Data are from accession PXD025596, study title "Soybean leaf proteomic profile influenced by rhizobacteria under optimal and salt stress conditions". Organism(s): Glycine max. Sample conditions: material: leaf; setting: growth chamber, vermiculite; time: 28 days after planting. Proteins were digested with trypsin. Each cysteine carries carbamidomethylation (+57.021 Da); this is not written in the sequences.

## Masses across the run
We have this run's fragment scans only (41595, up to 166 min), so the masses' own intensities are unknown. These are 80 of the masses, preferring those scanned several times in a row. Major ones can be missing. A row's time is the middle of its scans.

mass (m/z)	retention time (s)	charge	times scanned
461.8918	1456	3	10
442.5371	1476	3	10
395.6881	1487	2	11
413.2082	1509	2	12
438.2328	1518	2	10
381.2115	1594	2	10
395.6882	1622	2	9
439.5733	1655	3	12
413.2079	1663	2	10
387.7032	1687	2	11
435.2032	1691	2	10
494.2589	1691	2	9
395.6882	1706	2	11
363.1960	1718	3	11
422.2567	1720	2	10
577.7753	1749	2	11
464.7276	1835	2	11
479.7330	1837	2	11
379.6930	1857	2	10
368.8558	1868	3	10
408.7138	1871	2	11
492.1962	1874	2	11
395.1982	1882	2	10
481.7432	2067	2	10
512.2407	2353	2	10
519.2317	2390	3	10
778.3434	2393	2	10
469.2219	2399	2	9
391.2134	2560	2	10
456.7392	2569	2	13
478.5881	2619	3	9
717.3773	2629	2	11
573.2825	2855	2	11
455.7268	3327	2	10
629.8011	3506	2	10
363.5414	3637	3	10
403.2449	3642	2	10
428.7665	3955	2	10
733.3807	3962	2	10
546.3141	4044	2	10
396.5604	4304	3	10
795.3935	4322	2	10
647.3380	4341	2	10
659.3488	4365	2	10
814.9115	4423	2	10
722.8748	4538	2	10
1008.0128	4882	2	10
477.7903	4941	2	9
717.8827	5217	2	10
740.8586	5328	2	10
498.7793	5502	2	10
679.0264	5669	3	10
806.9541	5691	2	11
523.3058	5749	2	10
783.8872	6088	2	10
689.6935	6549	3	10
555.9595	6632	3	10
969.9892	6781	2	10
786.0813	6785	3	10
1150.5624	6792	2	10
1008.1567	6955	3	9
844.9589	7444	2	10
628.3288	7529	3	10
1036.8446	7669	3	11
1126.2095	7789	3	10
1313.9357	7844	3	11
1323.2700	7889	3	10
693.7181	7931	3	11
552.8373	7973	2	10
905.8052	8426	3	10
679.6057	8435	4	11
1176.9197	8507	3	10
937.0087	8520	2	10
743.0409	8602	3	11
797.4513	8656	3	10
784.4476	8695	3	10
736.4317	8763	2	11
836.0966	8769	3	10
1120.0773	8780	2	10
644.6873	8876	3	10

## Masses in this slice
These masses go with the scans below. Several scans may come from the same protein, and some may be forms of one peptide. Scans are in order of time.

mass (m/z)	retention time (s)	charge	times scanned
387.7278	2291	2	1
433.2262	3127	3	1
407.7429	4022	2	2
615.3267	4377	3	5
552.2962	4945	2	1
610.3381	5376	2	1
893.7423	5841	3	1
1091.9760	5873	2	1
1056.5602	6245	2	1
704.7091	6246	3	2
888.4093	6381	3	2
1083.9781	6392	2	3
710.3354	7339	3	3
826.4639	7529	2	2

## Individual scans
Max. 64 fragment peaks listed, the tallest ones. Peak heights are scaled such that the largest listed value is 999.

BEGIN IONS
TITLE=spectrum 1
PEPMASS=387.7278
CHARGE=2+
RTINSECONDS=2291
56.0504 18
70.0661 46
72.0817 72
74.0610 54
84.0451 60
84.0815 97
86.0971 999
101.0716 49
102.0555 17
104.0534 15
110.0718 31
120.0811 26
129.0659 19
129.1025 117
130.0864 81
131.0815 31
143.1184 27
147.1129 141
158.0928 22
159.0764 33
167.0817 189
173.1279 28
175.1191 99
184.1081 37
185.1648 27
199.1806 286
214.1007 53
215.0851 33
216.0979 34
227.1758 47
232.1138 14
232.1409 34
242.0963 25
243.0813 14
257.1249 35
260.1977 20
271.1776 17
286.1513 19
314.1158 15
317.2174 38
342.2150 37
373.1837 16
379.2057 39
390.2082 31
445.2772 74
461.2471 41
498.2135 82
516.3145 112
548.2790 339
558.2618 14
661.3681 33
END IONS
Fragment annotation: 175.1191 [y1], 390.2082 [y3], 461.2471 [y4], 548.2790 [y5], 661.3681 [y6], 227.1758 [b2], 158.0928 [y1-NH3], 286.1513 [y2-NH3], 373.1837 [y3-NH3], 199.1806 [a2], 131.0815 [SA-CO internal], 159.0764 [SA internal], 216.0979 [SQ internal], 84.0451 [Imm-Q-NH3], 86.0971 [Imm-L/I], 101.0716 [Imm-Q]
Matches:
1) LLSASQR (90%)
From: Rubisco accumulation factor 1 C-terminal domain-containing protein (LOC100793519, I1LBR6)

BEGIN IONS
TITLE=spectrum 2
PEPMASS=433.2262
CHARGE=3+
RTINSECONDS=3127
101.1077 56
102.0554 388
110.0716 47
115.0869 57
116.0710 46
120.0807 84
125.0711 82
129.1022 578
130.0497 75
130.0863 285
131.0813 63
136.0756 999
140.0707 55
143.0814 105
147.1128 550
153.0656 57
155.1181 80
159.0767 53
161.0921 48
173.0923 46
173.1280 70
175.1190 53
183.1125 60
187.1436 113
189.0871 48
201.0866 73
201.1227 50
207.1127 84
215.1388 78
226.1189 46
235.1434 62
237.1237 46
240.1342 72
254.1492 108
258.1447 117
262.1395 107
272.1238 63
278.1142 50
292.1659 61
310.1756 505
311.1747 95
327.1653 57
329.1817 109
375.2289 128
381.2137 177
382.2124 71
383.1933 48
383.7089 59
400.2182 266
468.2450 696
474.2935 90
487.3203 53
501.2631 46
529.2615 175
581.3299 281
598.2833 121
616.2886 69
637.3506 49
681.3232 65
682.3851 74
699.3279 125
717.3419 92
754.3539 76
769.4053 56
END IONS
Fragment annotation: 147.1128 [y1], 310.1756 [y2], 381.2137 [y3], 468.2450 [y4], 581.3299 [y5], 769.4053 [y7], 258.1447 [b2], 329.1817 [b3], 400.2182 [b4], 529.2615 [b5], 616.2886 [b6], 717.3419 [b7], 129.1022 [y1-H2O], 130.0863 [y1-NH3], 292.1659 [y2-H2O], 240.1342 [b2-H2O], 311.1747 [b3-H2O], 382.2124 [b4-H2O], 383.1933 [b4-NH3], 598.2833 [b6-H2O], 699.3279 [b7-H2O], 101.1077 [a1], 501.2631 [a5], 115.0869 [AA-CO internal], 131.0813 [SA-CO internal], 143.0814 [AA internal], 159.0767 [SA internal], 161.0921 [ST-CO internal], 173.0923 [EA-CO internal], 173.1280 [LS-CO internal], 183.1125 [LS-H2O internal], 187.1436 [TL-CO internal], 189.0871 [ST internal], 201.0866 [EA internal], 201.1227 [LS internal], 215.1388 [TL internal], 272.1238 [EAA internal], 102.0554 [Imm-E], 136.0756 [Imm-Y]
Matches:
1) KEAAESTLSAYK (99%)
From: 14-3-3 protein SGF14k (SGF14K, A0A0R0GRY6)

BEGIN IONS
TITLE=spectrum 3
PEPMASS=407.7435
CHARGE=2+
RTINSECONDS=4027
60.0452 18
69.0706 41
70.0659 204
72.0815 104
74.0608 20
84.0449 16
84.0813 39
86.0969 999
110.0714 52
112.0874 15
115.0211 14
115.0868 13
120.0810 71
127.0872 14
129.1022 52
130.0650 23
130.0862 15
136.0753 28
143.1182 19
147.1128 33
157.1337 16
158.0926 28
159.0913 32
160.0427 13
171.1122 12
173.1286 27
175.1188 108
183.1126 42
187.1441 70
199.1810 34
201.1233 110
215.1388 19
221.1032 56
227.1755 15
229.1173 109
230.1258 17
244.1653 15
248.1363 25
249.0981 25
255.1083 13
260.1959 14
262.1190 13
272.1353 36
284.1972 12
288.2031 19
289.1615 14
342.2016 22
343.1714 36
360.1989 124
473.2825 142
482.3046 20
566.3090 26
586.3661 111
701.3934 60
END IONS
Fragment annotation: 175.1188 [y1], 289.1615 [y2], 360.1989 [y3], 473.2825 [y4], 586.3661 [y5], 701.3934 [y6], 229.1173 [b2], 342.2016 [b3], 158.0926 [y1-NH3], 272.1353 [y2-NH3], 343.1714 [y3-NH3], 201.1233 [a2], 199.1810 [IL-CO internal], 227.1755 [IL internal], 86.0969 [Imm-L/I], 112.0874 [Imm-R-NH3]
Matches:
1) IDILANR (95%)
From: Rubisco accumulation factor 1 C-terminal domain-containing protein (LOC100793519, I1LBR6)

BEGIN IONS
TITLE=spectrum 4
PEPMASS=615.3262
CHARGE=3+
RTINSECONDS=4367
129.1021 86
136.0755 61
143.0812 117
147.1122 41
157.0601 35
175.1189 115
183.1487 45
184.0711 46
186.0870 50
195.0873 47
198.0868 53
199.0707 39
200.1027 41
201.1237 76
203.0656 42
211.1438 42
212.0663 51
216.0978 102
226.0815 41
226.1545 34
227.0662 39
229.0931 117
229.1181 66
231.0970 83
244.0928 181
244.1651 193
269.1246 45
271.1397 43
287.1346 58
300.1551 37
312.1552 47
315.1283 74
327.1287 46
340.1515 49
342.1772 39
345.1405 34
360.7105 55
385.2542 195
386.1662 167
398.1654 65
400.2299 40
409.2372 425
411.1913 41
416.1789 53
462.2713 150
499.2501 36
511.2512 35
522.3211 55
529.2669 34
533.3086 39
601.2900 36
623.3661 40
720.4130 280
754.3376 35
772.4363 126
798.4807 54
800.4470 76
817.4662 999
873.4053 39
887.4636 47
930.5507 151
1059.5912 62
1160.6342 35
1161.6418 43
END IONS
Fragment annotation: 175.1189 [y1], 385.2542 [y3], 623.3661 [y5], 720.4130 [y6], 360.7105 [y6++], 817.4662 [y7], 409.2372 [y7++], 930.5507 [y8], 1059.5912 [y9], 1160.6342 [y10], 143.0812 [b2], 271.1397 [b3], 386.1662 [b4], 499.2501 [b5], 800.4470 [y7-NH3], 400.2299 [y7-H2O++], 183.1487 [LP-CO internal], 186.0870 [AN internal], 198.0868 [NT-H2O internal], 200.1027 [AQ internal], 201.1237 [DI-CO internal], 211.1438 [LP internal], 216.0978 [NT internal], 229.1181 [DI internal], 231.0970 [TE internal], 244.0928 [QD internal], 269.1246 [ANT-H2O internal], 287.1346 [ANT internal], 300.1551 [DIA internal], 315.1283 [AQD internal], 327.1287 [NTE-H2O internal], 345.1405 [NTE internal], 416.1789 [ANTE internal], 1161.6418 [y10 M+1]
Matches:
1) AAQDIANTELPPTHPIR (99%)
From: 14-3-3 protein SGF14k (SGF14K, A0A0R0GRY6)

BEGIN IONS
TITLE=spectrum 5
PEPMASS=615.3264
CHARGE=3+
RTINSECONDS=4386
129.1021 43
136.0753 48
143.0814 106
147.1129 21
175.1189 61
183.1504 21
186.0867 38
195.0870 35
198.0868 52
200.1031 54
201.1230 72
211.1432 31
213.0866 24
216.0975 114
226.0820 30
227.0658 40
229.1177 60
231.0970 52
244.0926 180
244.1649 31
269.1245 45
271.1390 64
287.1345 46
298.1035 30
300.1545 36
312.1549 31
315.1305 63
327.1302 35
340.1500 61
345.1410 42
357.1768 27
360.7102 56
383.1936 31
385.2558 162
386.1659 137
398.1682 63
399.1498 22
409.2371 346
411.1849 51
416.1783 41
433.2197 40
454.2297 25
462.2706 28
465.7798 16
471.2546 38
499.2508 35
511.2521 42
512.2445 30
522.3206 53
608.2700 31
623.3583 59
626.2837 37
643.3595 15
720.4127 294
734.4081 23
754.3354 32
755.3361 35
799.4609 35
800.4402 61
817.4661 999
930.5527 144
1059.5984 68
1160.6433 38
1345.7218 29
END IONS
Same precursor as scan 4 and at about the same time. The peaks in common include that scan's y5, y6, y6++, y7, y7++, y8, y9 and y10.
Fragment annotation: 175.1189 [y1], 385.2558 [y3], 522.3206 [y4], 623.3583 [y5], 720.4127 [y6], 360.7102 [y6++], 817.4661 [y7], 409.2371 [y7++], 930.5527 [y8], 465.7798 [y8++], 1059.5984 [y9], 1160.6433 [y10], 1345.7218 [y12], 143.0814 [b2], 271.1390 [b3], 386.1659 [b4], 499.2508 [b5], 799.4609 [y7-H2O], 800.4402 [y7-NH3], 471.2546 [a5], 183.1504 [LP-CO internal], 186.0867 [AN internal], 198.0868 [NT-H2O internal], 200.1031 [AQ internal], 201.1230 [DI-CO internal], 211.1432 [LP internal], 213.0866 [TE-H2O internal], 216.0975 [NT internal], 229.1177 [DI internal], 231.0970 [TE internal], 244.0926 [QD internal], 269.1245 [ANT-H2O internal], 287.1345 [ANT internal], 300.1545 [DIA internal], 315.1305 [AQD internal], 327.1302 [NTE-H2O internal], 345.1410 [NTE internal], 357.1768 [QDI internal], 416.1783 [ANTE internal], 433.2197 [PPTH internal], 643.3595 [PPTHPI internal]
Matches:
1) AAQDIANTELPPTHPIR (99%)
From: 14-3-3 protein SGF14k (SGF14K, A0A0R0GRY6)

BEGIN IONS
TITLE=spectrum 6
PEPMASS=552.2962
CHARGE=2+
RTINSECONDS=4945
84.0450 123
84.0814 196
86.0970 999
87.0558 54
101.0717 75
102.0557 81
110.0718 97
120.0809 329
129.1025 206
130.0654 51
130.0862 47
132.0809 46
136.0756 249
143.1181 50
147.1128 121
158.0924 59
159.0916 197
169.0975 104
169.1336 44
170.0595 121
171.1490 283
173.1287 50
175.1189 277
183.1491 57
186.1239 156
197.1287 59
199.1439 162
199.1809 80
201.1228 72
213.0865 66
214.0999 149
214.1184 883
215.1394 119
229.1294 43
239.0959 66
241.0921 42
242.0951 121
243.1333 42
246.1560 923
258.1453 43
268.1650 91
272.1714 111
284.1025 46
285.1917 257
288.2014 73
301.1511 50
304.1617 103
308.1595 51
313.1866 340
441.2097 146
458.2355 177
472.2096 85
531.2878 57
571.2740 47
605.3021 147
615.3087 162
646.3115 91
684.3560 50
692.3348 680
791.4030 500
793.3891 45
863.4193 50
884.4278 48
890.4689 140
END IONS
Fragment annotation: 175.1189 [y1], 246.1560 [y2], 458.2355 [y4], 605.3021 [y5], 692.3348 [y6], 791.4030 [y7], 890.4689 [y8], 214.1184 [b3], 313.1866 [b4], 158.0924 [y1-NH3], 229.1294 [y2-NH3], 441.2097 [y4-NH3], 87.0558 [a2], 186.1239 [a3], 285.1917 [a4], 171.1490 [VV-CO internal], 199.1439 [VV internal], 213.0865 [PD internal], 120.0809 [Imm-F]
Matches:
1) GGVVVSFPDAR (99%)
From: Rubisco accumulation factor 1 C-terminal domain-containing protein (LOC100793519, I1LBR6)

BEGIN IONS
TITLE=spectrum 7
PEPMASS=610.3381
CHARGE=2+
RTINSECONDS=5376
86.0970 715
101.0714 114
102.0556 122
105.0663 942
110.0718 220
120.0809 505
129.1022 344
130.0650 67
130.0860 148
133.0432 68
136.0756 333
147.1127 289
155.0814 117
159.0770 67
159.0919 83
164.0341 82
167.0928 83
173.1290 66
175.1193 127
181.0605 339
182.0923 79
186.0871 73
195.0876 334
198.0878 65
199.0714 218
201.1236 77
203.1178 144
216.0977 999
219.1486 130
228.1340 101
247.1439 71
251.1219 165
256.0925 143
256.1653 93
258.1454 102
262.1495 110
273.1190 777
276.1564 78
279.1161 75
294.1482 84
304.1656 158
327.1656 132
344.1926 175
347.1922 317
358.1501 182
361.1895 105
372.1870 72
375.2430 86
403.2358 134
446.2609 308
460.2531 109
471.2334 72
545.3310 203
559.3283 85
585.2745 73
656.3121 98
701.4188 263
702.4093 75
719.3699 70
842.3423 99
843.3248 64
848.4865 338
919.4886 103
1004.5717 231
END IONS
Fragment annotation: 147.1127 [y1], 276.1564 [y2], 347.1922 [y3], 446.2609 [y4], 545.3310 [y5], 701.4188 [y7], 848.4865 [y8], 1004.5717 [y10], 216.0977 [b2], 273.1190 [b3], 372.1870 [b4], 129.1022 [y1-H2O], 130.0860 [y1-NH3], 258.1454 [y2-H2O], 198.0878 [b2-H2O], 199.0714 [b2-NH3], 256.0925 [b3-NH3], 344.1926 [a4], 186.0871 [QG internal], 219.1486 [VF-CO internal], 247.1439 [VF internal], 256.1653 [GVV internal], 304.1656 [GVF internal], 361.1895 [GVFG internal], 403.2358 [VFGV internal], 101.0714 [Imm-Q], 102.0556 [Imm-E], 120.0809 [Imm-F]
Matches:
1) SQGVFGVVVAEK (99%)
From: Rubisco accumulation factor 1 C-terminal domain-containing protein (LOC100793519, I1LBR6)

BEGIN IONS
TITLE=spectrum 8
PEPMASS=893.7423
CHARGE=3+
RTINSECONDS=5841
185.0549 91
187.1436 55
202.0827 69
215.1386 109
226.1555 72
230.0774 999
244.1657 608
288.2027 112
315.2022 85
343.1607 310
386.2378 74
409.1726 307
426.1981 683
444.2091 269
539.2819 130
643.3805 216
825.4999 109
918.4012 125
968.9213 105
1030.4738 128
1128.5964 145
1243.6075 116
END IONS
Fragment annotation: 244.1657 [y2], 315.2022 [y3], 386.2378 [y4], 643.3805 [y6], 1128.5964 [y11], 1243.6075 [y12], 918.4012 [y17++], 968.9213 [y18++], 230.0774 [b2], 343.1607 [b3], 444.2091 [b4], 226.1555 [y2-H2O], 426.1981 [b4-H2O], 539.2819 [b5-H2O], 202.0827 [a2], 187.1436 [LT-CO internal], 215.1386 [LT internal]
Matches:
1) DNLTLWTSDM[Oxidation]QDDGADEIKEAAPK (90%)
From: 14-3-3 protein SGF14k (SGF14K, A0A0R0GRY6)

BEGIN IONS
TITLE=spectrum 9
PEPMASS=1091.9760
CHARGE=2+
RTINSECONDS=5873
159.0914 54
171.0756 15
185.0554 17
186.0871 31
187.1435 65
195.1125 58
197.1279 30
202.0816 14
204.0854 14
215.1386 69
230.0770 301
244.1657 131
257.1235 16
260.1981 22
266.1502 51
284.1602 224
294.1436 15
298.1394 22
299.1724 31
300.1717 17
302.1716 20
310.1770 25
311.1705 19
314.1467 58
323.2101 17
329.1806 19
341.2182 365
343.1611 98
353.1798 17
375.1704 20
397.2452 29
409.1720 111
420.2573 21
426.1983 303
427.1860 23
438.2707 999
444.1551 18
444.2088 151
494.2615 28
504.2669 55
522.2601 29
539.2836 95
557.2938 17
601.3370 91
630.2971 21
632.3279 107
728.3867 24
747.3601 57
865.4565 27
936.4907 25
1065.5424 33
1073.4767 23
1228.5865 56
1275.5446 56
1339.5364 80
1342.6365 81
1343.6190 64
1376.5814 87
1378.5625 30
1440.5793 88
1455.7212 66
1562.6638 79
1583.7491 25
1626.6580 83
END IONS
Against scan 8, this peptide measures about 496.27 Da lighter. Shared peaks include scan 8's b2, b3 and b4. Moved by the same mass: that scan's y11 to 632.3279 (y6 here).
Fragment annotation: 260.1981 [y2], 504.2669 [y4], 632.3279 [y6], 747.3601 [y7], 1339.5364 [y12], 1440.5793 [y13], 1626.6580 [y14], 230.0770 [b2], 343.1611 [b3], 444.2088 [b4], 557.2938 [b5], 1073.4767 [y10-CH4SO], 1376.5814 [y13-CH4SO], 1562.6638 [y14-CH4SO], 426.1983 [b4-H2O], 427.1860 [b4-NH3], 539.2836 [b5-H2O], 202.0816 [a2], 311.1705 [NLT-H2O internal], 329.1806 [NLT internal], 159.0914 [Imm-W]
Matches:
1) DNLTLWTSDM[Oxidation]QDDGADEIK (99%)
From: 14-3-3 protein SGF14k (SGF14K, A0A0R0GRY6)
Likely also present: LSTLGQQINYEAYTYPPPK, charge 2, m/z 1092.05; its peaks: 244.1657 [y2], 302.1716 [b3], 341.2182 [y3], 438.2707 [y4], 601.3370 [y5], 1228.5865 [y10], 1342.6365 [y11], 1455.7212 [y12]

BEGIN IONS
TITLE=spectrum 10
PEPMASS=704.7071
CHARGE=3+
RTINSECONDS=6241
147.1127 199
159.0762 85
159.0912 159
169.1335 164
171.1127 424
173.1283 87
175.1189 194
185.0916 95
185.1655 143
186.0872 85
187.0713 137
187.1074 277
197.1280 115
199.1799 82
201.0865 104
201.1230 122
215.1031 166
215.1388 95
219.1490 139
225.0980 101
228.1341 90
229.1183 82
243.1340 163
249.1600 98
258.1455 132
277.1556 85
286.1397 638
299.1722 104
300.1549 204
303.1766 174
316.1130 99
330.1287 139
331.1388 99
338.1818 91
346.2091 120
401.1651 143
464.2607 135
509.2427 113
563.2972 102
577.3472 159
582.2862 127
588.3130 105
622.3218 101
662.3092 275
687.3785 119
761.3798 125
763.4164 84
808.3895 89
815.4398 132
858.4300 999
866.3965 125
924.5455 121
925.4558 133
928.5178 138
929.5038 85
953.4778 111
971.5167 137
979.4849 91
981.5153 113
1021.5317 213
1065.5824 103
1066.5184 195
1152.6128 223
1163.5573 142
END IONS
Fragment annotation: 175.1189 [y1], 662.3092 [y6], 761.3798 [y7], 858.4300 [y8], 971.5167 [y9], 171.1127 [b2], 300.1549 [b3], 925.4558 [b10-H2O], 258.1455 [VSA internal], 330.1287 [AEE internal], 401.1651 [AAEE internal]
Matches:
1) IGEVAEASSVVVLPVSAAEER (90%)
From: Rubisco accumulation factor 1 C-terminal domain-containing protein (LOC100793519, I1LBR6)
Likely also present: GLDVDALYISHIQVNQAQK, charge 3, m/z 704.71; its peaks: 147.1127 [y1], 286.1397 [b3], 346.2091 [y3], 588.3130 [y5], 687.3785 [y6], 815.4398 [y7], 928.5178 [y8], 1065.5824 [y9], 1152.6128 [y10]

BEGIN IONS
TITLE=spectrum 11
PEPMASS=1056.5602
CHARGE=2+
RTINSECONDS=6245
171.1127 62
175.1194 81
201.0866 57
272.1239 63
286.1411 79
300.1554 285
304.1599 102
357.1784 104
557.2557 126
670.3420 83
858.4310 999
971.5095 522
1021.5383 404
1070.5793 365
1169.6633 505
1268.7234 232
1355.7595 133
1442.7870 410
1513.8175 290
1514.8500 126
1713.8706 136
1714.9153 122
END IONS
The same neutral mass as scan 10, in a different charge state and at about the same time. Shared peaks include that scan's b2, b3, y1, y8 and y9.
Fragment annotation: 175.1194 [y1], 304.1599 [y2], 858.4310 [y8], 971.5095 [y9], 1070.5793 [y10], 1169.6633 [y11], 1268.7234 [y12], 1355.7595 [y13], 1442.7870 [y14], 1513.8175 [y15], 171.1127 [b2], 300.1554 [b3], 670.3420 [b7], 201.0866 [AE internal], 272.1239 [AEA internal], 286.1411 [GEV internal], 357.1784 [GEVA internal]
Matches:
1) IGEVAEASSVVVLPVSAAEER (99%)
From: Rubisco accumulation factor 1 C-terminal domain-containing protein (LOC100793519, I1LBR6)

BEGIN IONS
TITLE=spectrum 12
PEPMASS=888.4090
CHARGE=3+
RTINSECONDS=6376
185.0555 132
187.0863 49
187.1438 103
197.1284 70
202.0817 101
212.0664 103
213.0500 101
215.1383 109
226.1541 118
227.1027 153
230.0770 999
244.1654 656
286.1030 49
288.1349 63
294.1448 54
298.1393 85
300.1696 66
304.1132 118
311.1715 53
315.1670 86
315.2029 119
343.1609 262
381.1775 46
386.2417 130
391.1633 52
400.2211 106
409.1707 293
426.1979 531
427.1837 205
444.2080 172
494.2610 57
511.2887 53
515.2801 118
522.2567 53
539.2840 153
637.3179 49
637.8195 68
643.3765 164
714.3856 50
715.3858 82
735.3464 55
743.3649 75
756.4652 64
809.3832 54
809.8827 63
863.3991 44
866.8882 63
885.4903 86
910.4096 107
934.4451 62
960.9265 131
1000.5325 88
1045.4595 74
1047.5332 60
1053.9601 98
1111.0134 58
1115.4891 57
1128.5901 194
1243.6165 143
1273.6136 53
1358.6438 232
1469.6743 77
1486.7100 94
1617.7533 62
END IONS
Compared with scan 8, this peptide measures about 16.00 Da lighter. Recurring here: that scan's b3, b4, y2, y3, y4, y6, y11 and y12. Moved by the same mass, divided by the ion's charge: that scan's y17++ to 910.4096, y18++ to 960.9265.
Fragment annotation: 244.1654 [y2], 315.2029 [y3], 386.2417 [y4], 515.2801 [y5], 643.3765 [y6], 756.4652 [y7], 1000.5325 [y9], 1128.5901 [y11], 1243.6165 [y12], 1358.6438 [y13], 1486.7100 [y14], 1617.7533 [y15], 809.3832 [y15++], 866.8882 [y16++], 910.4096 [y17++], 960.9265 [y18++], 1053.9601 [y19++], 230.0770 [b2], 343.1609 [b3], 444.2080 [b4], 743.3649 [b6], 226.1541 [y2-H2O], 1469.6743 [y14-NH3], 735.3464 [y14-NH3++], 1045.4595 [y19-NH3++], 212.0664 [b2-H2O], 213.0500 [b2-NH3], 426.1979 [b4-H2O], 427.1837 [b4-NH3], 539.2840 [b5-H2O], 202.0817 [a2], 315.1670 [a3], 187.1438 [LT-CO internal], 197.1284 [LT-H2O internal], 215.1383 [LT internal], 286.1030 [TSD-H2O internal], 288.1349 [WT internal], 300.1696 [LW internal], 304.1132 [TSD internal], 400.2211 [KEAA internal], 809.8827 [y15++ M+1]
Matches:
1) DNLTLWTSDMQDDGADEIKEAAPK (99%)
From: 14-3-3 protein SGF14k (SGF14K, A0A0R0GRY6)

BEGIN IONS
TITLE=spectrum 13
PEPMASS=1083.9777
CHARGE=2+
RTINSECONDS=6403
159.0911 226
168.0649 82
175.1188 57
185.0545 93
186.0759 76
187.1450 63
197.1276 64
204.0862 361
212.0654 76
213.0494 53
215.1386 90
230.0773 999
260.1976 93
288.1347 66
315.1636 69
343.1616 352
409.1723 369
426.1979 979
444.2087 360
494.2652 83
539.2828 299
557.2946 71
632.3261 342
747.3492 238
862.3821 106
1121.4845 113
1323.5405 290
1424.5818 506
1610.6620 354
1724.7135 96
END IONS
Relative to scan 9, the neutral mass is about 16.00 Da lighter. Recurring here: that scan's b2, b3, b4, b5, y2, y6 and y7. Shifted by that mass: that scan's y12 to 1323.5405, y13 to 1424.5818, y14 to 1610.6620.
Fragment annotation: 260.1976 [y2], 632.3261 [y6], 747.3492 [y7], 862.3821 [y8], 1121.4845 [y10], 1323.5405 [y12], 1424.5818 [y13], 1610.6620 [y14], 230.0773 [b2], 343.1616 [b3], 444.2087 [b4], 557.2946 [b5], 212.0654 [b2-H2O], 213.0494 [b2-NH3], 426.1979 [b4-H2O], 539.2828 [b5-H2O], 315.1636 [a3], 187.1450 [LT-CO internal], 197.1276 [LT-H2O internal], 215.1386 [LT internal], 288.1347 [WT internal], 159.0911 [Imm-W]
Matches:
1) DNLTLWTSDMQDDGADEIK (99%)
From: 14-3-3 protein SGF14k (SGF14K, A0A0R0GRY6)

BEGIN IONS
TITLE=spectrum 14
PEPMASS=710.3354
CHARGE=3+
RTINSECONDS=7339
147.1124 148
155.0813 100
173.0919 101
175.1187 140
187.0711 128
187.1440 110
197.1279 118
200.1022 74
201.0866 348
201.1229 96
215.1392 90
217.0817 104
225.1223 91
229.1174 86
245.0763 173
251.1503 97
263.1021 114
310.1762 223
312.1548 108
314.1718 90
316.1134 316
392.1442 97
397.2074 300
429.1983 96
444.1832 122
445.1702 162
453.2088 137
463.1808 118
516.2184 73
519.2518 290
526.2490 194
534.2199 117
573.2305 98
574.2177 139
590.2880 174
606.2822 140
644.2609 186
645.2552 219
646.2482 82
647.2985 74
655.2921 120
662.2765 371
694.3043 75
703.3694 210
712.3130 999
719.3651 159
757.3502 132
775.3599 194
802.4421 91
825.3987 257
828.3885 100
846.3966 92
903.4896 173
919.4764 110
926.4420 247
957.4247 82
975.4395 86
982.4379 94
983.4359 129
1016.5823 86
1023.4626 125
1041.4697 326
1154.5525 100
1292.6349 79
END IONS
Fragment annotation: 147.1124 [y1], 310.1762 [y2], 397.2074 [y3], 526.2490 [y4], 655.2921 [y5], 712.3130 [y6], 825.3987 [y7], 926.4420 [y8], 1041.4697 [y9], 1154.5525 [y10], 200.1022 [b2], 662.2765 [b6], 775.3599 [b7], 846.3966 [b8], 975.4395 [b9], 694.3043 [y6-H2O], 1023.4626 [y9-H2O], 444.1832 [b4-H2O], 445.1702 [b4-NH3], 573.2305 [b5-H2O], 574.2177 [b5-NH3], 644.2609 [b6-H2O], 645.2552 [b6-NH3], 757.3502 [b7-H2O], 828.3885 [b8-H2O], 957.4247 [b9-H2O], 173.0919 [EA-CO internal], 187.0711 [GE internal], 187.1440 [TL-CO internal], 197.1279 [TL-H2O internal], 201.0866 [EA internal], 201.1229 [LD-CO internal], 215.1392 [TL internal], 217.0817 [DT internal], 229.1174 [LD internal], 245.0763 [DE internal], 263.1021 [FD internal], 314.1718 [EAI internal], 316.1134 [DEA internal], 392.1442 [FDE internal], 429.1983 [DEAI internal], 463.1808 [AFDE internal]
Matches:
1) QAFDEAIAELDTLGEESYK (99%)
From: 14-3-3 protein SGF14k (SGF14K, A0A0R0GRY6)

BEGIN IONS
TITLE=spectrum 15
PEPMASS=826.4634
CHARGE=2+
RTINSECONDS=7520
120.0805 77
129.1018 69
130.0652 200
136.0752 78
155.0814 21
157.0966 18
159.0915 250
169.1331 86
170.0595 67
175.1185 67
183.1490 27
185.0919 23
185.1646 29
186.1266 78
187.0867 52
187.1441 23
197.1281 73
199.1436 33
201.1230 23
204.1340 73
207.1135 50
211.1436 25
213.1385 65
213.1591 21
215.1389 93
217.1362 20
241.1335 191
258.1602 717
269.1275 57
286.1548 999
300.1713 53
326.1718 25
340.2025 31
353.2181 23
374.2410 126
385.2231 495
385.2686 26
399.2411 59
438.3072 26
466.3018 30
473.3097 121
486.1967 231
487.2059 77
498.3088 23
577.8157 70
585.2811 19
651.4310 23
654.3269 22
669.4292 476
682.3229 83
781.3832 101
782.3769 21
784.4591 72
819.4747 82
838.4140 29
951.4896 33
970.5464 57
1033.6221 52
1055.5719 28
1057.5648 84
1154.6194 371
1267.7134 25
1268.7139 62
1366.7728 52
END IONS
Fragment annotation: 204.1340 [y2], 374.2410 [y4], 473.3097 [y5], 669.4292 [y7], 784.4591 [y8], 970.5464 [y9], 1057.5648 [y10], 1154.6194 [y11], 577.8157 [y11++], 1267.7134 [y12], 1366.7728 [y13], 286.1548 [b2], 385.2231 [b3], 498.3088 [b4], 129.1018 [y1-H2O], 258.1602 [a2], 157.0966 [VG internal], 169.1331 [PV-CO internal], 183.1490 [LP-CO internal], 185.0919 [PS internal], 185.1646 [VL-CO internal], 197.1281 [PV internal], 199.1436 [VV internal], 211.1436 [LP internal], 213.1591 [VL internal], 353.2181 [PVVG internal], 466.3018 [PVVGL internal], 486.1967 [PSWD internal], 682.3229 [PSWDPV internal], 159.0915 [Imm-W]
Matches:
1) WVVLPSWDPVVGLGK (99%)
From: Rubisco accumulation factor 1 C-terminal domain-containing protein (LOC100793519, I1LBR6)

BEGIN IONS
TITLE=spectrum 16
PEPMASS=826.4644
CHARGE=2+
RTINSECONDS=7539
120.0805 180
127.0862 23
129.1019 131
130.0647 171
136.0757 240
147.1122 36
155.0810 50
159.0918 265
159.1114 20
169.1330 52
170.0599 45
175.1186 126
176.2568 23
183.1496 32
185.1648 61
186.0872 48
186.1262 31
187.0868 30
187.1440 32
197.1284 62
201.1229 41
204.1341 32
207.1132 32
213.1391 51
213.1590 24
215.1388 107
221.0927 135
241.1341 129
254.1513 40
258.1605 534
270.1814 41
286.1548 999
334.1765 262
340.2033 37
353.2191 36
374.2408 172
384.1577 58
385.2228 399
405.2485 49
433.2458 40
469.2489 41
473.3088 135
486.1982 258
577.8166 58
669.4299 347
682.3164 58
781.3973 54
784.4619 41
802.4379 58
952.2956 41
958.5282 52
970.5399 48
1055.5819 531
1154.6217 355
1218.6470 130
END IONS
The same precursor as scan 15 and at about the same time. Recurring here: scan 15's y2, y4, y5, y7, y8, y9, y11 and y11++.
Fragment annotation: 147.1122 [y1], 204.1341 [y2], 374.2408 [y4], 473.3088 [y5], 669.4299 [y7], 784.4619 [y8], 970.5399 [y9], 1154.6217 [y11], 577.8166 [y11++], 286.1548 [b2], 385.2228 [b3], 129.1019 [y1-H2O], 258.1605 [a2], 169.1330 [PV-CO internal], 185.1648 [VL-CO internal], 197.1284 [PV internal], 213.1590 [VL internal], 270.1814 [VGL internal], 353.2191 [PVVG internal], 486.1982 [PSWD internal], 682.3164 [PSWDPV internal], 159.0918 [Imm-W]
Matches:
1) WVVLPSWDPVVGLGK (99%)
From: Rubisco accumulation factor 1 C-terminal domain-containing protein (LOC100793519, I1LBR6)
Likely also present: YGLVYPGVGWVVWR, charge 2, m/z 825.94; its peaks: 175.1186 [y1], 221.0927 [b2], 334.1765 [b3], 433.2458 [b4], 802.4379 [y6], 958.5282 [y8], 1055.5819 [y9], 1218.6470 [y10]

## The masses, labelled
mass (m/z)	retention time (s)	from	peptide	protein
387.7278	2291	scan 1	LLSASQR	Rubisco accumulation factor 1 C-terminal domain-containing protein (I1LBR6)
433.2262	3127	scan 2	KEAAESTLSAYK	SGF14K
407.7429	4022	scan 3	IDILANR	Rubisco accumulation factor 1 C-terminal domain-containing protein (I1LBR6)
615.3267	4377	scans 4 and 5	AAQDIANTELPPTHPIR	SGF14K
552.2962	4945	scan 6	GGVVVSFPDAR	Rubisco accumulation factor 1 C-terminal domain-containing protein (I1LBR6)
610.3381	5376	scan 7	SQGVFGVVVAEK	Rubisco accumulation factor 1 C-terminal domain-containing protein (I1LBR6)
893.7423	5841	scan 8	DNLTLWTSDM[Oxidation]QDDGADEIKEAAPK	SGF14K
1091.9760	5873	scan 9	DNLTLWTSDM[Oxidation]QDDGADEIK	SGF14K
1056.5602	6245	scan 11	IGEVAEASSVVVLPVSAAEER	Rubisco accumulation factor 1 C-terminal domain-containing protein (I1LBR6)
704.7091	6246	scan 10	IGEVAEASSVVVLPVSAAEER	Rubisco accumulation factor 1 C-terminal domain-containing protein (I1LBR6)
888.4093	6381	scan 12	DNLTLWTSDMQDDGADEIKEAAPK	SGF14K
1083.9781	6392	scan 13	DNLTLWTSDMQDDGADEIK	SGF14K
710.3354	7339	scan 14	QAFDEAIAELDTLGEESYK	SGF14K
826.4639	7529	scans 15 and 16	WVVLPSWDPVVGLGK	Rubisco accumulation factor 1 C-terminal domain-containing protein (I1LBR6)

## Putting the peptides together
- Scans 1, 3, 6, 7, 10, 11, 15 and 16: 6 peptides of Rubisco accumulation factor 1 C-terminal domain-containing protein (LOC100793519, I1LBR6). These scans cover residues 83-89, 163-169, 285-305, 316-327 and 332-357 of its 439 residues.
- Scans 2, 4, 5, 8, 9, 12, 13 and 14: 5 peptides of 14-3-3 protein SGF14k (SGF14K, A0A0R0GRY6). These scans cover residues 201-229, 256-274 and 285-308 of its 314 residues.